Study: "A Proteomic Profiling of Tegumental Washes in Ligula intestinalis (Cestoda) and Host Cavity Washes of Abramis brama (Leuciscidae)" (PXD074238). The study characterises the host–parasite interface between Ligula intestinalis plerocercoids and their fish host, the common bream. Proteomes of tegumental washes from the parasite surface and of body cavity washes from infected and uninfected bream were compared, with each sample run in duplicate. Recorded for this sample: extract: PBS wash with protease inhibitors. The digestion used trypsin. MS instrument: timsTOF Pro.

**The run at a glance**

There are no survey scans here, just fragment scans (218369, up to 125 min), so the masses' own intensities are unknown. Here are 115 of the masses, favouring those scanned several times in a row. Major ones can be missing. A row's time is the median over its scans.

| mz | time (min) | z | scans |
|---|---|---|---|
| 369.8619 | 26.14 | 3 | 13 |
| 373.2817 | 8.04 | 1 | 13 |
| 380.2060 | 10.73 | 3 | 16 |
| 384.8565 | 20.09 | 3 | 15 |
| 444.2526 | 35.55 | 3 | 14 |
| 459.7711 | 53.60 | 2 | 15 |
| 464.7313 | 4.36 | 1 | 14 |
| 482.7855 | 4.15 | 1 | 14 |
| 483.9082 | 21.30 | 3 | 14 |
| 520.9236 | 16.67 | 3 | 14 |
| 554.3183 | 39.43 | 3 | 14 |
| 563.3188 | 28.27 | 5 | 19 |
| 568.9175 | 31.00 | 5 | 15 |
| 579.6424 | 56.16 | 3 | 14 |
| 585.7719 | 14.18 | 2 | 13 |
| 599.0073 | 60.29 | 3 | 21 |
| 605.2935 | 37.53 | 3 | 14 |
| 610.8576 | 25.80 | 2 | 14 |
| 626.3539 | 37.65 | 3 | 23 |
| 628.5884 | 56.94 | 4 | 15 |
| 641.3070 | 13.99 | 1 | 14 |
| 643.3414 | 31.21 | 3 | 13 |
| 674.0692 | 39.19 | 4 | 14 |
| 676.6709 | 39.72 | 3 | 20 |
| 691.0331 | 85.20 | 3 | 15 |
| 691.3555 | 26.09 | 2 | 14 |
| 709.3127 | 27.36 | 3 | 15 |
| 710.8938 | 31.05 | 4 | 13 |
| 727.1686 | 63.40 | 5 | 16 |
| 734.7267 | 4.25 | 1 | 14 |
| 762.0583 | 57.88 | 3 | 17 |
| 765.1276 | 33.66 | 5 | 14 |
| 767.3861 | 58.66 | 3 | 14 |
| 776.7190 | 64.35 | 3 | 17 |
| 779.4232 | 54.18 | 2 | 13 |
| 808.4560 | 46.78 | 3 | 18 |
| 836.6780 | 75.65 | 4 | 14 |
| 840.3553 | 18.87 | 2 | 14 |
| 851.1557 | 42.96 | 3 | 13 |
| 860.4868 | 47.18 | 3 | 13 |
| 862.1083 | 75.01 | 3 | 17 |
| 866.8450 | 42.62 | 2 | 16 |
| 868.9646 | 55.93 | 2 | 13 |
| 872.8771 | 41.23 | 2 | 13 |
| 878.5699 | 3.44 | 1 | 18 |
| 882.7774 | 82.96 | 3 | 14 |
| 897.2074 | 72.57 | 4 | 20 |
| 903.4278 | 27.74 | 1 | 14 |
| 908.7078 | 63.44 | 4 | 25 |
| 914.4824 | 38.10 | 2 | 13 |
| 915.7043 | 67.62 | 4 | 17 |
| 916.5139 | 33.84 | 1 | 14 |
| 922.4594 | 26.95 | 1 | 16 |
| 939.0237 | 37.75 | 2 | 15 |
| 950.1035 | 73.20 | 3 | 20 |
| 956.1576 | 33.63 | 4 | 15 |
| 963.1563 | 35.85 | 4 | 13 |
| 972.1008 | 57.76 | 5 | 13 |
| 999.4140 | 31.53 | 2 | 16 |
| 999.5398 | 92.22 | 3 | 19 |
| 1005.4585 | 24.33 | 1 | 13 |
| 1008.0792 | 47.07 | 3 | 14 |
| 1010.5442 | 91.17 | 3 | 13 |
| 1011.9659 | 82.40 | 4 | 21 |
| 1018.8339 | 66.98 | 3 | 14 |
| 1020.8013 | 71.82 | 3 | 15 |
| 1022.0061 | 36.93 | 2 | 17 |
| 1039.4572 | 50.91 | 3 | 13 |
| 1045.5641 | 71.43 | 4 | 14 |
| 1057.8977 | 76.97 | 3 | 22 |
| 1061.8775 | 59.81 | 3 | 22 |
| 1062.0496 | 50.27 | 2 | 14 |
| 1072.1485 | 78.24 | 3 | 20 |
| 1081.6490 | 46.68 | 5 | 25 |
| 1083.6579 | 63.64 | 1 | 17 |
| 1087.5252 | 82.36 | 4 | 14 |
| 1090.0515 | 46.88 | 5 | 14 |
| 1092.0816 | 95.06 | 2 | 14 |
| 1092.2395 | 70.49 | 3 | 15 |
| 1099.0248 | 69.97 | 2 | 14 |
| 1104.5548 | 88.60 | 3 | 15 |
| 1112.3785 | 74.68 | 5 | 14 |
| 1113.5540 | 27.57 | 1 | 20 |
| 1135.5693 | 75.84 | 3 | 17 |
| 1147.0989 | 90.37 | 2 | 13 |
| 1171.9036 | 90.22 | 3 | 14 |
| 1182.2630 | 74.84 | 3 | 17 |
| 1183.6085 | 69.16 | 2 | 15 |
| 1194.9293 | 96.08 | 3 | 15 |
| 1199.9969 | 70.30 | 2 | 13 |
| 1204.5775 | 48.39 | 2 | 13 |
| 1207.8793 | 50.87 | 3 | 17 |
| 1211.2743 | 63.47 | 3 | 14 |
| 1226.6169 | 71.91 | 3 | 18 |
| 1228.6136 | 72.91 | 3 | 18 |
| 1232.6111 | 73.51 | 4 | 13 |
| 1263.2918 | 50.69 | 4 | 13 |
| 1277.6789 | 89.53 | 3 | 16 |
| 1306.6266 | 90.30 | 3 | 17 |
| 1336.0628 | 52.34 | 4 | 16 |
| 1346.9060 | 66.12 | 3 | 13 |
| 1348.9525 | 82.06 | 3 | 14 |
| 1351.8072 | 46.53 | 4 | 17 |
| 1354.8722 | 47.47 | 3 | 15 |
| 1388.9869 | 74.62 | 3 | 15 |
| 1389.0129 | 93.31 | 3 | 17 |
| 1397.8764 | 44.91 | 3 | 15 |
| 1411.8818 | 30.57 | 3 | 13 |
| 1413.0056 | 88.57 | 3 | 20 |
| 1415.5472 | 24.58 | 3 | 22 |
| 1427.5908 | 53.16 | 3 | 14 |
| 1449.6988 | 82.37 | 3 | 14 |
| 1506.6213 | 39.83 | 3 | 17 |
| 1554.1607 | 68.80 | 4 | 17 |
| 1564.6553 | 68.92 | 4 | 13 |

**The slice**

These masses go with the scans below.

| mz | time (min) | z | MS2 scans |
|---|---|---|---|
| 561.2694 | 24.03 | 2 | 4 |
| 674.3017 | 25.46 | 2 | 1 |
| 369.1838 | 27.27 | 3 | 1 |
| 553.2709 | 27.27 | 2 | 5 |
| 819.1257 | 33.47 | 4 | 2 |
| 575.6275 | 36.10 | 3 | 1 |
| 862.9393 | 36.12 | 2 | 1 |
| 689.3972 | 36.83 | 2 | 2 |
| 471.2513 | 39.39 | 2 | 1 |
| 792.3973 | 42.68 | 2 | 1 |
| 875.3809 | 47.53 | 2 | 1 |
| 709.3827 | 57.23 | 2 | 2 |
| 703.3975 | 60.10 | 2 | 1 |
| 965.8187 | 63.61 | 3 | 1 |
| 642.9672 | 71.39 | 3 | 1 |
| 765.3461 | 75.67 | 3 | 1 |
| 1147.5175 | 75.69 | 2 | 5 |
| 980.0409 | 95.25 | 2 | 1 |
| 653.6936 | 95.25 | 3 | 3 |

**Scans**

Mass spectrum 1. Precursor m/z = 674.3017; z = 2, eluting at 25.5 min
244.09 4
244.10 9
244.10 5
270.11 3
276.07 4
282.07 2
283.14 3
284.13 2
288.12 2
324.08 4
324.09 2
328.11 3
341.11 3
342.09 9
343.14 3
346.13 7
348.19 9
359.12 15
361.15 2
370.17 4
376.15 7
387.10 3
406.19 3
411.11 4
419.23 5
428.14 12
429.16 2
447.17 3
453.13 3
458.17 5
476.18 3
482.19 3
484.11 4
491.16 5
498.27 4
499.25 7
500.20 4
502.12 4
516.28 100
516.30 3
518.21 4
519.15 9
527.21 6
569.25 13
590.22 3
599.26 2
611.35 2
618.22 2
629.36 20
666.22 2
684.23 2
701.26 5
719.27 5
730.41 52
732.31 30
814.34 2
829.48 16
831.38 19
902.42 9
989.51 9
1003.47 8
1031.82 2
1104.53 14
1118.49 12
Candidate peptides: {"DQDC(cam)VTLPANSK": 0.90}
Explained peaks: [(348.19, "y3 +NSK"), (419.23, "y4 +A"), (516.28, "y5 +P"), (629.36, "y6 +L"), (730.41, "y7 +T"), (829.48, "y8 +V"), (989.51, "y9 +C(cam)"), (1104.53, "y10 +D"), (244.10, "b2 +DQ"), (359.12, "b3 +D"), (519.15, "b4 +C(cam)"), (618.22, "b5 +V"), (719.27, "b6 +T"), (498.27, "y5-H2O"), (499.25, "y5-NH3"), (611.35, "y6-H2O"), (341.11, "b3-H2O"), (342.09, "b3-NH3"), (502.12, "b4-NH3"), (701.26, "b6-H2O"), (814.34, "b7-H2O"), (491.16, "a4"), (590.22, "a5"), (276.07, "int(DC(cam))"), (283.14, "int(PAN)"), (343.14, "int(C(cam)VT-H2O)"), (361.15, "int(C(cam)VT)"), (370.17, "int(PANS)"), (476.18, "int(DC(cam)VT)")]
Likely also present: TEDTAVYYC(cam)AR (2+, m/z 674.79): b3 346.13, y3 406.19, b4 447.17, b5 518.21, y4 569.25, y5 732.31, y6 831.38, y7 902.42, y8 1003.47, y9 1118.49

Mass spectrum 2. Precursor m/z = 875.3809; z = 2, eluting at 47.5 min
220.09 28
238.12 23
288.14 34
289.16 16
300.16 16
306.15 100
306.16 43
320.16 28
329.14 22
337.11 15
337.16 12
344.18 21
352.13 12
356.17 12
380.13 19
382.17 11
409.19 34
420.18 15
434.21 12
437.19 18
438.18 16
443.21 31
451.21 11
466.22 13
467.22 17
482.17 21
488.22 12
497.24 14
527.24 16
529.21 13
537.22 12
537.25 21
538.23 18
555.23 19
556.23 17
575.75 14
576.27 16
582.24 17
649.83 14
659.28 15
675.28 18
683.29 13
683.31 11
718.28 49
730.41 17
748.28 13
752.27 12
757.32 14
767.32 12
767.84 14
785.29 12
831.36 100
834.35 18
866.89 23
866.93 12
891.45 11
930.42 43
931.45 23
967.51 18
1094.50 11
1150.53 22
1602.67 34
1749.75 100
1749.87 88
Candidate peptides: {"FASMYGYVIC(cam)DHMR": 0.99}
Explained peaks: [(306.16, "y2 +MR"), (443.21, "y3 +H"), (718.28, "y5 +C(cam)D"), (831.36, "y6 +I"), (930.42, "y7 +V"), (1150.53, "y9 +GY"), (575.75, "y9^2"), (1602.67, "y13"), (306.15, "b3 +FAS"), (437.19, "b4 +M"), (757.32, "y12-H2O^2"), (288.14, "b3-H2O"), (582.24, "b5-H2O"), (409.19, "a4"), (1749.75, "precursor"), (320.16, "int(GYV)"), (488.22, "int(VIC(cam)D)")]

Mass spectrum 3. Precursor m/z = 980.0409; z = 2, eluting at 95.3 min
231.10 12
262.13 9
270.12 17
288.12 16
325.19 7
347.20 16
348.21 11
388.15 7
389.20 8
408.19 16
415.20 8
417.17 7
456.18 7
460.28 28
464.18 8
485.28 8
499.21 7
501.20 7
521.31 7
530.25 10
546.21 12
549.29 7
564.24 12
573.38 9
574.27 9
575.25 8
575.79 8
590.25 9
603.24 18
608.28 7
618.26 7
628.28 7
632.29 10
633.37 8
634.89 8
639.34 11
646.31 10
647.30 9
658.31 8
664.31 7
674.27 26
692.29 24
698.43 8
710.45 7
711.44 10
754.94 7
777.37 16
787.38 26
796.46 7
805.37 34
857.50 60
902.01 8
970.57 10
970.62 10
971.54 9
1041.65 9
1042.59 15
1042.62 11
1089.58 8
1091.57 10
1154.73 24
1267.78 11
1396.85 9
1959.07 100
Candidate peptides: {"GTEFEGAIIALFHLLATR": 0.99}
Explained peaks: [(347.20, "y3 +ATR"), (460.28, "y4 +L"), (573.38, "y5 +L"), (857.50, "y7 +FH"), (970.57, "y8 +L"), (521.31, "y9^2 +A"), (1267.78, "y11 +II"), (698.43, "y13^2 +GA"), (288.12, "b3 +GTE"), (692.29, "b7"), (805.37, "b8 +I"), (417.17, "b4-H2O"), (546.21, "b5-H2O"), (603.24, "b6-H2O"), (674.27, "b7-H2O"), (787.38, "b8-H2O"), (777.37, "a8"), (971.54, "precursor-NH3^2"), (1959.07, "precursor")]

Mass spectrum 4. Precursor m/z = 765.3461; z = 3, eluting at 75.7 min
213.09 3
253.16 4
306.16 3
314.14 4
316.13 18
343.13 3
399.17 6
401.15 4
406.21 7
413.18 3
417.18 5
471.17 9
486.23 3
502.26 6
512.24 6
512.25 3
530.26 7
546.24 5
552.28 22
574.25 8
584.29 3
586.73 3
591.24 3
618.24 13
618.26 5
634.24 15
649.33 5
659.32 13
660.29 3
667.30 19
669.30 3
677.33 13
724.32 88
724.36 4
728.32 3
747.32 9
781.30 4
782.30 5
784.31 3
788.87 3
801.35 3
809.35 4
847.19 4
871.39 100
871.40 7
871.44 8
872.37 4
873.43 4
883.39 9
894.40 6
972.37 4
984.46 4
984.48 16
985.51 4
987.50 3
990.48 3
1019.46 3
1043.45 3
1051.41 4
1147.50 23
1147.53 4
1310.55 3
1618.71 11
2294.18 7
Candidate peptides: unidentified

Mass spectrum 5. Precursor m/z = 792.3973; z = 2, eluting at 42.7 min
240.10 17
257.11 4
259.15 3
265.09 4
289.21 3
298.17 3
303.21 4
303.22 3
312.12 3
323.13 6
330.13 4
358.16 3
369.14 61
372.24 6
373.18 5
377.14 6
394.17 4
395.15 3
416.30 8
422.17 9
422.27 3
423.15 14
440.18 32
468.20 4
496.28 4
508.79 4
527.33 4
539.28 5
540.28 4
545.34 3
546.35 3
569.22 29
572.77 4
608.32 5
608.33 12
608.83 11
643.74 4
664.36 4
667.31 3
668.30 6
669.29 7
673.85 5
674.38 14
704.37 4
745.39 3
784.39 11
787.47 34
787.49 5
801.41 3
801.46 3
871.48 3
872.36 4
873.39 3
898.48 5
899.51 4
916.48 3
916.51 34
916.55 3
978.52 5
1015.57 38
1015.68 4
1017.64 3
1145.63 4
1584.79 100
Candidate peptides: {"(pyro)-QQEAEVELEELKR": 0.99}
Explained peaks: [(303.21, "y2 +KR"), (416.30, "y3 +L"), (545.34, "y4 +E"), (674.38, "y5 +E"), (787.47, "y6 +L"), (916.51, "y7 +E"), (1015.57, "y8 +V"), (608.33, "y10^2 +AE"), (240.10, "b2 +(pyro)-QQ"), (369.14, "b3 +E"), (440.18, "b4 +A"), (569.22, "b5 +E"), (527.33, "y4-H2O"), (898.48, "y7-H2O"), (422.17, "b4-H2O"), (423.15, "b4-NH3"), (312.12, "int(EAE-H2O)"), (330.13, "int(EAE)"), (358.16, "int(EVE)")]

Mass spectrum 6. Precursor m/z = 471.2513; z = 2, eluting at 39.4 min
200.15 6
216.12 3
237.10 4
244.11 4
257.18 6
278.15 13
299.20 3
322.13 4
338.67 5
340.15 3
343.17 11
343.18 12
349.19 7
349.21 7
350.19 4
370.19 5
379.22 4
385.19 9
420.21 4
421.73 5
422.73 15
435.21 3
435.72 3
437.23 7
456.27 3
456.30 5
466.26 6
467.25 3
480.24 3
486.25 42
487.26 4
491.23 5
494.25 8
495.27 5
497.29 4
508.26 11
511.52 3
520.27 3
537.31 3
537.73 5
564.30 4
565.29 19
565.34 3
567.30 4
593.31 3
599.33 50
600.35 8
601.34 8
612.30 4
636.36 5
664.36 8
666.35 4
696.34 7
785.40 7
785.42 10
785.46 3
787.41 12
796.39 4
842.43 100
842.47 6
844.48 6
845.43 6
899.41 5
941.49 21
Candidate peptides: {"VGWLHAMK": 0.99}
Explained peaks: [(278.15, "y2 +MK"), (349.19, "y3 +A"), (486.25, "y4 +H"), (599.33, "y5 +L"), (785.42, "y6 +W"), (842.43, "y7 +G"), (343.17, "b3 +VGW"), (593.31, "b5 +LH"), (664.36, "b6 +A"), (636.36, "a6"), (244.11, "int(GW)"), (340.15, "int(HAM)"), (494.25, "int(GWLH)"), (508.26, "int(WLHA)")]

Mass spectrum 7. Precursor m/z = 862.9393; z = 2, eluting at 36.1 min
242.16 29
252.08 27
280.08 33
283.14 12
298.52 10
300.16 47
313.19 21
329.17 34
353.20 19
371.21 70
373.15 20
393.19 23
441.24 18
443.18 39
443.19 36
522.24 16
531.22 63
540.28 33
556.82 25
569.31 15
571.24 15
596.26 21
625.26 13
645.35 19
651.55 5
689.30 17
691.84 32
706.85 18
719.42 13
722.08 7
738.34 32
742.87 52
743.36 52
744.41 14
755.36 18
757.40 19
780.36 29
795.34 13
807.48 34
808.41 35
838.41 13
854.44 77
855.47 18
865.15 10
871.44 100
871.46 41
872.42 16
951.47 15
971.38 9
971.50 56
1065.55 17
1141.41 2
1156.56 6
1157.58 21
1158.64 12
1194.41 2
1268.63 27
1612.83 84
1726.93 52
Candidate peptides: {"LQAQQDAVNIIC(cam)HSK": 0.99}
Explained peaks: [(371.21, "y3 +HSK"), (757.40, "y6 +IIC(cam)"), (871.44, "y7 +N"), (1156.56, "y10 +DAV"), (706.85, "y12^2 +QQ"), (313.19, "b3 +LQA"), (441.24, "b4 +Q"), (569.31, "b5 +Q"), (755.36, "b7 +DA"), (854.44, "b8 +V"), (353.20, "y3-H2O"), (738.34, "b7-NH3"), (951.47, "b9-NH3")]

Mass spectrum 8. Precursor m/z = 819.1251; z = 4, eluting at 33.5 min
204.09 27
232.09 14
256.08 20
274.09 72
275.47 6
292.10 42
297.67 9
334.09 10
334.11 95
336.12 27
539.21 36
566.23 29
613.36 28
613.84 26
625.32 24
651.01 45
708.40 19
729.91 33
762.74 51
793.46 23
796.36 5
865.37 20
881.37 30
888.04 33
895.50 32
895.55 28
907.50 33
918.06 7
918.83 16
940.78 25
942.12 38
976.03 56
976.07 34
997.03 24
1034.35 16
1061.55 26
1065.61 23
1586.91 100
Candidate peptides: no peptide assigned

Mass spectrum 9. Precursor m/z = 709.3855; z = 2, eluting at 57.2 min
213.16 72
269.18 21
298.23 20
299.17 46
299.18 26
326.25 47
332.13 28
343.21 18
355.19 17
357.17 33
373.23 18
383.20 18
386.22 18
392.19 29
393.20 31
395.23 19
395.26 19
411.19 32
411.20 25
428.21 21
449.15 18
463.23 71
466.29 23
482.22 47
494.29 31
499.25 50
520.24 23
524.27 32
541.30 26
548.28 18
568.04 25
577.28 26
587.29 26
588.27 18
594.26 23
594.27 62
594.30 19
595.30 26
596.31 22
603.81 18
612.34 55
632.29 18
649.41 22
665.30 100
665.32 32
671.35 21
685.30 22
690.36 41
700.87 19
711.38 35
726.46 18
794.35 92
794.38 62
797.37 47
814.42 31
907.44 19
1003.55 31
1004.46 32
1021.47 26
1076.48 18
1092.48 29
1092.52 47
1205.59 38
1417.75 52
Candidate peptides: {"VILANLEAMAMNK": 0.99}
Explained peaks: [(392.19, "y3 +MNK"), (463.23, "y4 +A"), (594.27, "y5 +M"), (665.32, "y6 +A"), (794.35, "y7 +E"), (907.44, "y8 +L"), (1021.47, "y9 +N"), (1092.52, "y10 +A"), (1205.59, "y11 +L"), (213.16, "b2 +VI"), (326.25, "b3 +L"), (1004.46, "y9-NH3"), (594.30, "y11-H2O^2"), (700.87, "precursor-NH3^2"), (1417.75, "precursor"), (299.17, "int(LAN)"), (357.17, "int(NLE)"), (428.21, "int(ANLE)")]

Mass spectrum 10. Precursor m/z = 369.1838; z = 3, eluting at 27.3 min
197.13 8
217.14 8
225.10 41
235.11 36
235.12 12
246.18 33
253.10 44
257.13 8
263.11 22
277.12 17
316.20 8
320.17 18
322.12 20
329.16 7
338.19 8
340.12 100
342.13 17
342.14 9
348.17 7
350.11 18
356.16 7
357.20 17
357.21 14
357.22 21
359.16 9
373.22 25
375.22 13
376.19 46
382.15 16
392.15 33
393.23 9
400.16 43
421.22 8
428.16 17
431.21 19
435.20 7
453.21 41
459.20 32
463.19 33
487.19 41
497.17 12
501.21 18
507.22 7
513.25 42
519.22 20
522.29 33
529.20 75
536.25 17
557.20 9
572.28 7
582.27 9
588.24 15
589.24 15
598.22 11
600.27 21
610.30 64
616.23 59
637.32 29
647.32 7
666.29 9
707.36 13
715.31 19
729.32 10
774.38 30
Candidate peptides: unidentified

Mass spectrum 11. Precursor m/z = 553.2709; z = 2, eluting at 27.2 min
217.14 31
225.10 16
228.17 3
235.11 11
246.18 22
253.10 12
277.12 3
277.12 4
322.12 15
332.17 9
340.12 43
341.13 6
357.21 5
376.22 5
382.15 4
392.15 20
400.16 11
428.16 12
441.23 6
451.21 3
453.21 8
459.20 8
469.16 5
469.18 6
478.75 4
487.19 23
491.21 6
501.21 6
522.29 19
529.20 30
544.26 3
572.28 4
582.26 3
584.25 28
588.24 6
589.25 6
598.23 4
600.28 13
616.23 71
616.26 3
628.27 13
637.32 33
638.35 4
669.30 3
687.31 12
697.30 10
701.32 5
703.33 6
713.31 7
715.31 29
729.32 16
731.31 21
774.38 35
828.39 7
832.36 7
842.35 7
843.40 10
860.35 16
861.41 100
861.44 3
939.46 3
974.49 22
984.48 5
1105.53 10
Candidate peptides: unknown

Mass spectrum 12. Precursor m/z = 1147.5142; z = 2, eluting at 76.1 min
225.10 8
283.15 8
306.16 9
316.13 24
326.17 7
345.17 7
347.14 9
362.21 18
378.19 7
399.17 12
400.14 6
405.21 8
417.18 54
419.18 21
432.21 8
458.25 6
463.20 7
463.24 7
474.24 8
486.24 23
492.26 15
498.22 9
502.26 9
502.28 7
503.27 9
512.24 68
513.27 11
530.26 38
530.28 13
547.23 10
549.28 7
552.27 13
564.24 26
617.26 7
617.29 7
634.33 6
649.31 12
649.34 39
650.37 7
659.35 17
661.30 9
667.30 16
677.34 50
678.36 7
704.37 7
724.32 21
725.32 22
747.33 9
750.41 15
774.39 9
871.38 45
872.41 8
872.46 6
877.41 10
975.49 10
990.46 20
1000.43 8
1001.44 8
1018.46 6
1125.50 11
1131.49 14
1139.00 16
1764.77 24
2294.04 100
Candidate peptides: unknown

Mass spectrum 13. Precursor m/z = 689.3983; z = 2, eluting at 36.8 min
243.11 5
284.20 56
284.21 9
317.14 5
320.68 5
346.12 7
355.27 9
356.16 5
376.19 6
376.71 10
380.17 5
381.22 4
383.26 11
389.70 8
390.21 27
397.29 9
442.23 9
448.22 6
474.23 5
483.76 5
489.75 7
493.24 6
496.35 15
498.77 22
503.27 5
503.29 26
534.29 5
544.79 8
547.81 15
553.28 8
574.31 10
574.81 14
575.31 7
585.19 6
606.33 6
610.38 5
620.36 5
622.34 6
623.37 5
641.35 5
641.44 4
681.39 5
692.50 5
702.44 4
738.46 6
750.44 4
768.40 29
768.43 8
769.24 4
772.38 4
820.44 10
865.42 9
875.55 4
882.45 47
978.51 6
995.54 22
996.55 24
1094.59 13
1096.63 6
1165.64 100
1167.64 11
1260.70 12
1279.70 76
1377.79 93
Candidate peptides: {"VLAVLNQHLNTR": 0.99}
Explained peaks: [(390.21, "y3 +NTR"), (503.29, "y4 +L"), (768.40, "y6 +QH"), (882.45, "y7 +N"), (995.54, "y8 +L"), (1094.59, "y9 +V"), (547.81, "y9^2"), (1165.64, "y10 +A"), (284.20, "b3 +VLA"), (383.26, "b4 +V"), (496.35, "b5 +L"), (738.46, "b7 +NQ"), (622.34, "y5-H2O"), (376.19, "y6-NH3^2"), (865.42, "y7-NH3"), (978.51, "y8-NH3"), (489.75, "y8-NH3^2"), (574.31, "y10-H2O^2"), (574.81, "y10-NH3^2"), (1260.70, "y11-H2O"), (1377.79, "precursor"), (996.55, "y8 isotope")]

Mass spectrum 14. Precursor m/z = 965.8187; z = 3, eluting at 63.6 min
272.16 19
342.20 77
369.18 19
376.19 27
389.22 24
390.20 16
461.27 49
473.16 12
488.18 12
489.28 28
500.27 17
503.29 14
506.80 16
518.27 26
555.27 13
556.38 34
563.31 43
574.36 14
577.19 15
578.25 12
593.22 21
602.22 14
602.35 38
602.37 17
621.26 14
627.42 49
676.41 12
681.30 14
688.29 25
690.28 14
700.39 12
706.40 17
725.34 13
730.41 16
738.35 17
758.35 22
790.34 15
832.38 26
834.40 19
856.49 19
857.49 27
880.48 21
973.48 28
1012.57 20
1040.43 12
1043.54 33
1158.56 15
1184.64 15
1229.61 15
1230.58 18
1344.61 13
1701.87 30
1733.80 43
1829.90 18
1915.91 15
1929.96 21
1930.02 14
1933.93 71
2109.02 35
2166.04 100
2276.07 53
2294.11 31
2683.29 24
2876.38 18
Candidate peptides: {"IVEFLQGYDEITAMTGDGVNDAPALKK": 0.90, "IVEFLQGFDEITAM(ox)TGDGVNDAPALKK": 0.05}
Explained peaks (best match): [(556.38, "y5"), (627.42, "y6 +A"), (856.49, "y8 +ND"), (1012.57, "y10 +GV"), (506.80, "y10^2"), (1184.64, "y12 +GD"), (1701.87, "y17"), (973.48, "y19^2 +DE"), (2109.02, "y20 +Y"), (2166.04, "y21 +G"), (2294.11, "y22 +Q"), (2683.29, "y25 +EFL"), (342.20, "b3 +IVE"), (489.28, "b4 +F"), (602.35, "b5 +L"), (730.41, "b6 +Q"), (2276.07, "y22-H2O"), (574.36, "a5"), (376.19, "int(VEF)"), (389.22, "int(FLQ)"), (390.20, "int(EFL)")]

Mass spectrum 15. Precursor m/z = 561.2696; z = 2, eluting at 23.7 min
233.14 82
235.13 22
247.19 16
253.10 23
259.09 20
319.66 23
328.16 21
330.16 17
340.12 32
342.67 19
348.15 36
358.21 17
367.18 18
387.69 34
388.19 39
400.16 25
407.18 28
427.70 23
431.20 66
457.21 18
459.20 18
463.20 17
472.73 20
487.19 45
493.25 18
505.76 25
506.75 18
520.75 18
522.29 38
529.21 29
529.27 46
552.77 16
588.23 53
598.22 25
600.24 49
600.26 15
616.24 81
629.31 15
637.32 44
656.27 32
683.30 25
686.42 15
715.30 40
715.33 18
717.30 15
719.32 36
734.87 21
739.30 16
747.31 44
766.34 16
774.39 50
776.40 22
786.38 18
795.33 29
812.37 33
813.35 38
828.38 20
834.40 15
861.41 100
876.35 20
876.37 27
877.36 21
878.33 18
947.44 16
Candidate peptides: no reliable match

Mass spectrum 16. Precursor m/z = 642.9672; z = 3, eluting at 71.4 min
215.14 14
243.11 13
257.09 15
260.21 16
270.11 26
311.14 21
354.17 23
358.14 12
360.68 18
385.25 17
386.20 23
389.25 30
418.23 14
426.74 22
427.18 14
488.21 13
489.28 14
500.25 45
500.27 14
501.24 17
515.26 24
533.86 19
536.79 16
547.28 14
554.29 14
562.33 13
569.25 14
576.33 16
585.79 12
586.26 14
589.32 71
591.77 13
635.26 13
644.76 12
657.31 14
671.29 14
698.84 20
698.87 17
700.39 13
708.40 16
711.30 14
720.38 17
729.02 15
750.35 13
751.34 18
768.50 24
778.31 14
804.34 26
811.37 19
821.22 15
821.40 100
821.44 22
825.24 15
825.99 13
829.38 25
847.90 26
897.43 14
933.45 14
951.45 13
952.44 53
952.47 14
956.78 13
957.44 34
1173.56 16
Candidate peptides: {"NATNVEQAFMTMAEEIK": 0.90}
Explained peaks: [(389.25, "y3 +EIK"), (589.32, "y5 +AE"), (360.68, "y6^2 +M"), (821.40, "y7 +T"), (952.44, "y8 +M"), (585.79, "y10^2 +AF"), (500.25, "b5"), (500.27, "y4-H2O"), (811.37, "b8-NH3"), (957.44, "b9-H2O")]

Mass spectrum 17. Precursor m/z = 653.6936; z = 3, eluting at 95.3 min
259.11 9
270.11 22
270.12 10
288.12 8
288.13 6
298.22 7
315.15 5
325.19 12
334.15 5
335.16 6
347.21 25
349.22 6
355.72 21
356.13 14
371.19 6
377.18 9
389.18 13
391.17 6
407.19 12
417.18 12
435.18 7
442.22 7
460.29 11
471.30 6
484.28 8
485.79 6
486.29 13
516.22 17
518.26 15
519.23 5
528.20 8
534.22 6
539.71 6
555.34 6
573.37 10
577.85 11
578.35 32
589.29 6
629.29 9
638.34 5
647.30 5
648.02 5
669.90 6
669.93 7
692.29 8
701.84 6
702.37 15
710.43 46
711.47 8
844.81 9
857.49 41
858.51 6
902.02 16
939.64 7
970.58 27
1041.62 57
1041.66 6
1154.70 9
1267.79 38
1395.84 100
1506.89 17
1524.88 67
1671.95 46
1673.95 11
Same neutral mass as scan 3, in a different charge state and at about the same time. The peaks in common include that scan's b3, b7, y3, y4, y5, y7, y8 and y11.
Candidate peptides: {"GTEFEGAIIALFHLLATR": 0.99}
Explained peaks: [(347.21, "y3 +ATR"), (460.29, "y4 +L"), (573.37, "y5 +L"), (710.43, "y6 +H"), (355.72, "y6^2"), (857.49, "y7 +F"), (970.58, "y8 +L"), (485.79, "y8^2"), (1041.62, "y9 +A"), (1154.70, "y10 +I"), (577.85, "y10^2"), (1267.79, "y11 +I"), (669.90, "y12^2 +A"), (1395.84, "y13 +G"), (1524.88, "y14 +E"), (1671.95, "y15 +F"), (288.12, "b3 +GTE"), (435.18, "b4 +F"), (692.29, "b7 +EGA"), (1506.89, "y14-H2O"), (270.11, "b3-H2O"), (417.18, "b4-H2O"), (407.19, "a4"), (648.02, "precursor-NH3^3"), (371.19, "int(EGAI)")]

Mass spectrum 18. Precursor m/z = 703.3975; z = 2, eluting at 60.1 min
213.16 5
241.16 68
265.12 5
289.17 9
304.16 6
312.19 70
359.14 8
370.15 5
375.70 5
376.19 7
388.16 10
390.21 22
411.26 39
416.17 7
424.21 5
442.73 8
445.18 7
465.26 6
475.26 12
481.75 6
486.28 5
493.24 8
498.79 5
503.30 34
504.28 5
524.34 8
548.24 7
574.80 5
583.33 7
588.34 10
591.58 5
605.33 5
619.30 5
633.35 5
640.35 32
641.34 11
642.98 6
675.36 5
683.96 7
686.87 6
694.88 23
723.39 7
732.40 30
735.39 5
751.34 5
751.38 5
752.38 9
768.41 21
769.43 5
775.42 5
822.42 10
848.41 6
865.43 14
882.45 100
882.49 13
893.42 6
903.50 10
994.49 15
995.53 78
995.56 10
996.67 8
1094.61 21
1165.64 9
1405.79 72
Relative to scan 13, the neutral mass is about 28.00 Da heavier. Recurring here: scan 13's y3, y4, y6, y7, y8, y9 and y10. Moved by the same mass: scan 13's b3 to 312.19, b4 to 411.26, b5 to 524.34.
Candidate peptides: {"(fo)-VLAVLNQHLNTR": 0.85, "other": 0.15}
Explained peaks: [(390.21, "y3 +NTR"), (503.30, "y4 +L"), (640.35, "y5 +H"), (768.41, "y6 +Q"), (882.45, "y7 +N"), (995.53, "y8 +L"), (1094.61, "y9 +V"), (1165.64, "y10 +A"), (583.33, "y10^2"), (241.16, "b2 +(fo)-VL"), (312.19, "b3 +A"), (411.26, "b4 +V"), (524.34, "b5 +L"), (903.50, "b8 +NQH"), (751.38, "y6-NH3"), (375.70, "y6-H2O^2"), (376.19, "y6-NH3^2"), (865.43, "y7-NH3"), (213.16, "a2"), (694.88, "precursor-NH3^2"), (1405.79, "precursor")]

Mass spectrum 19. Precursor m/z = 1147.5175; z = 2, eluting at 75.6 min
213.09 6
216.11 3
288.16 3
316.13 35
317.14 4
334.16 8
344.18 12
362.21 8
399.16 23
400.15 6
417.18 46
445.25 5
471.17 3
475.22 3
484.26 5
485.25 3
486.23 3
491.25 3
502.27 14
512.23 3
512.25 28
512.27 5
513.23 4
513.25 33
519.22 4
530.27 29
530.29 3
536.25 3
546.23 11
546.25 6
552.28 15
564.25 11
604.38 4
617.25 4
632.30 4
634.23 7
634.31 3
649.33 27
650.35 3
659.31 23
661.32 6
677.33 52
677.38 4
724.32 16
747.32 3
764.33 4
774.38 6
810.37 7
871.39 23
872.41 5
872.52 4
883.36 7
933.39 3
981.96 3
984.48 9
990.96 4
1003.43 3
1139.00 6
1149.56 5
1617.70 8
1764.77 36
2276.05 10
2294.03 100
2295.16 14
Candidate peptides: not identified

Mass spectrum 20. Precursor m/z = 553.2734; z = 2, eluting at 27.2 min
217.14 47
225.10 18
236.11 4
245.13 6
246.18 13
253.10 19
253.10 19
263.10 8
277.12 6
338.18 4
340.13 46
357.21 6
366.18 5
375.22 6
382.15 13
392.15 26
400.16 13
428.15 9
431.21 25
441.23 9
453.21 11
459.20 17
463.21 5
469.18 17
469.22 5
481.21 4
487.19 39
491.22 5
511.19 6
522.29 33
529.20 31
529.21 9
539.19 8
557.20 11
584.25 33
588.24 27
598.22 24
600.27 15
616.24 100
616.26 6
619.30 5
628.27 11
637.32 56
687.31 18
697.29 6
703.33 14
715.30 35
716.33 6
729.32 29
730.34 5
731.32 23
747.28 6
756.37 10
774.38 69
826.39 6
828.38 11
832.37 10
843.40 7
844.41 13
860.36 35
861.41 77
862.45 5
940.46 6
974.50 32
Candidate peptides: unknown

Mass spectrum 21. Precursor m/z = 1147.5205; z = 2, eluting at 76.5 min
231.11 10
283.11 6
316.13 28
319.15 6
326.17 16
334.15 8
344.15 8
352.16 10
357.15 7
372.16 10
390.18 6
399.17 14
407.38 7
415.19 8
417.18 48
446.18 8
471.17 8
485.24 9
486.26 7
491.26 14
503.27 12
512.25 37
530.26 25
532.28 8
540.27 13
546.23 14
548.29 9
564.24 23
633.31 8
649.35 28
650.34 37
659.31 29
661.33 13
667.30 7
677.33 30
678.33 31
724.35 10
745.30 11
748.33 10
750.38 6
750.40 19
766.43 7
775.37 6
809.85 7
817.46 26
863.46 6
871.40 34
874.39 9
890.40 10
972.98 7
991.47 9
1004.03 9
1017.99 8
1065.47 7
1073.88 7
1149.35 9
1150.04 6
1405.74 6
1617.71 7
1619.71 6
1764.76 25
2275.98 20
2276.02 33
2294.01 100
Candidate peptides: none found

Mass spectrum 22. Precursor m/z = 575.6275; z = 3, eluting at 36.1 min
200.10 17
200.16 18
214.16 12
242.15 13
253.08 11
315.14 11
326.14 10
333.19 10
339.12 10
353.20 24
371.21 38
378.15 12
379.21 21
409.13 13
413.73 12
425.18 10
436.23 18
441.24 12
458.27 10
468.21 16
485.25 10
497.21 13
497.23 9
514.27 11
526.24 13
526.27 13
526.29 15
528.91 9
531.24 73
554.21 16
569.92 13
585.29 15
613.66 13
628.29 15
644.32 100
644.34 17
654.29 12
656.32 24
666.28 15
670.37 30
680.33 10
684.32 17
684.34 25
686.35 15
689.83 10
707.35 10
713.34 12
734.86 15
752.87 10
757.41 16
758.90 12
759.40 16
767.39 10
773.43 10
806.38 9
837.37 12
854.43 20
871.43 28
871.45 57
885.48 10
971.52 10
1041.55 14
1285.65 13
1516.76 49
Same neutral mass as scan 7, in a different charge state and at about the same time. The peaks in common include that scan's b4, b8, y3, y6 and y7.
Candidate peptides: {"LQAQQDAVNIIC(cam)HSK": 0.99}
Explained peaks: [(371.21, "y3 +HSK"), (531.24, "y4 +C(cam)"), (644.32, "y5 +I"), (757.41, "y6 +I"), (379.21, "y6^2"), (871.45, "y7 +N"), (436.23, "y7^2"), (1041.55, "y9 +AV"), (441.24, "b4"), (684.32, "b6 +QD"), (854.43, "b8 +AV"), (353.20, "y3-H2O")]

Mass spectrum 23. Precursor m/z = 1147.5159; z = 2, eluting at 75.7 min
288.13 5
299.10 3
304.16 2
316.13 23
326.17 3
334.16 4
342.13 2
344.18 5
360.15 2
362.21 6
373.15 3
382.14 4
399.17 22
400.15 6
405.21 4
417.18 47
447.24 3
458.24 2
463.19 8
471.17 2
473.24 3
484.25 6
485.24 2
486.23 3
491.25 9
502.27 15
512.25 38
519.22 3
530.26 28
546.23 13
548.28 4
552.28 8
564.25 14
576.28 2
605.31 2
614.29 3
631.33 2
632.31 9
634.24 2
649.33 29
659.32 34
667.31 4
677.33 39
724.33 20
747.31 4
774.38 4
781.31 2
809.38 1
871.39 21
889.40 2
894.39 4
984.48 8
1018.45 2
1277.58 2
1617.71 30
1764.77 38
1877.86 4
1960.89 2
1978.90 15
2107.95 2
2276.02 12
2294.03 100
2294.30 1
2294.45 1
Candidate peptides: not identified

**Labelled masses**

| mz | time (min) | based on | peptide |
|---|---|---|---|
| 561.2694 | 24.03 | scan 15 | unassigned |
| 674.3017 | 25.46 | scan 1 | DQDC(cam)VTLPANSK |
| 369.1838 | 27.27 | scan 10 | unassigned |
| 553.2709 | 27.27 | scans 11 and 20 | unassigned |
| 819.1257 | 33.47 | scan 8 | unassigned |
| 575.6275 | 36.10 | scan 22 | LQAQQDAVNIIC(cam)HSK |
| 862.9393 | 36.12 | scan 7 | LQAQQDAVNIIC(cam)HSK |
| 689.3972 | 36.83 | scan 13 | VLAVLNQHLNTR |
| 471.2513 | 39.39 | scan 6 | VGWLHAMK |
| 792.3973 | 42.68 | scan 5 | (pyro)-QQEAEVELEELKR |
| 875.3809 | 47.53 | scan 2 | FASMYGYVIC(cam)DHMR |
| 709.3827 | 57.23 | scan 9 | VILANLEAMAMNK |
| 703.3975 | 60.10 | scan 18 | (fo)-VLAVLNQHLNTR |
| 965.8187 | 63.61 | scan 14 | IVEFLQGYDEITAMTGDGVNDAPALKK |
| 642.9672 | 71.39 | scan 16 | NATNVEQAFMTMAEEIK |
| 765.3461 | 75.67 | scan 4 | unassigned |
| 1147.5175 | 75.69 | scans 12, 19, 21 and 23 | unassigned |
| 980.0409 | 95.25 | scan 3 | GTEFEGAIIALFHLLATR |
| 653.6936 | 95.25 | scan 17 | GTEFEGAIIALFHLLATR |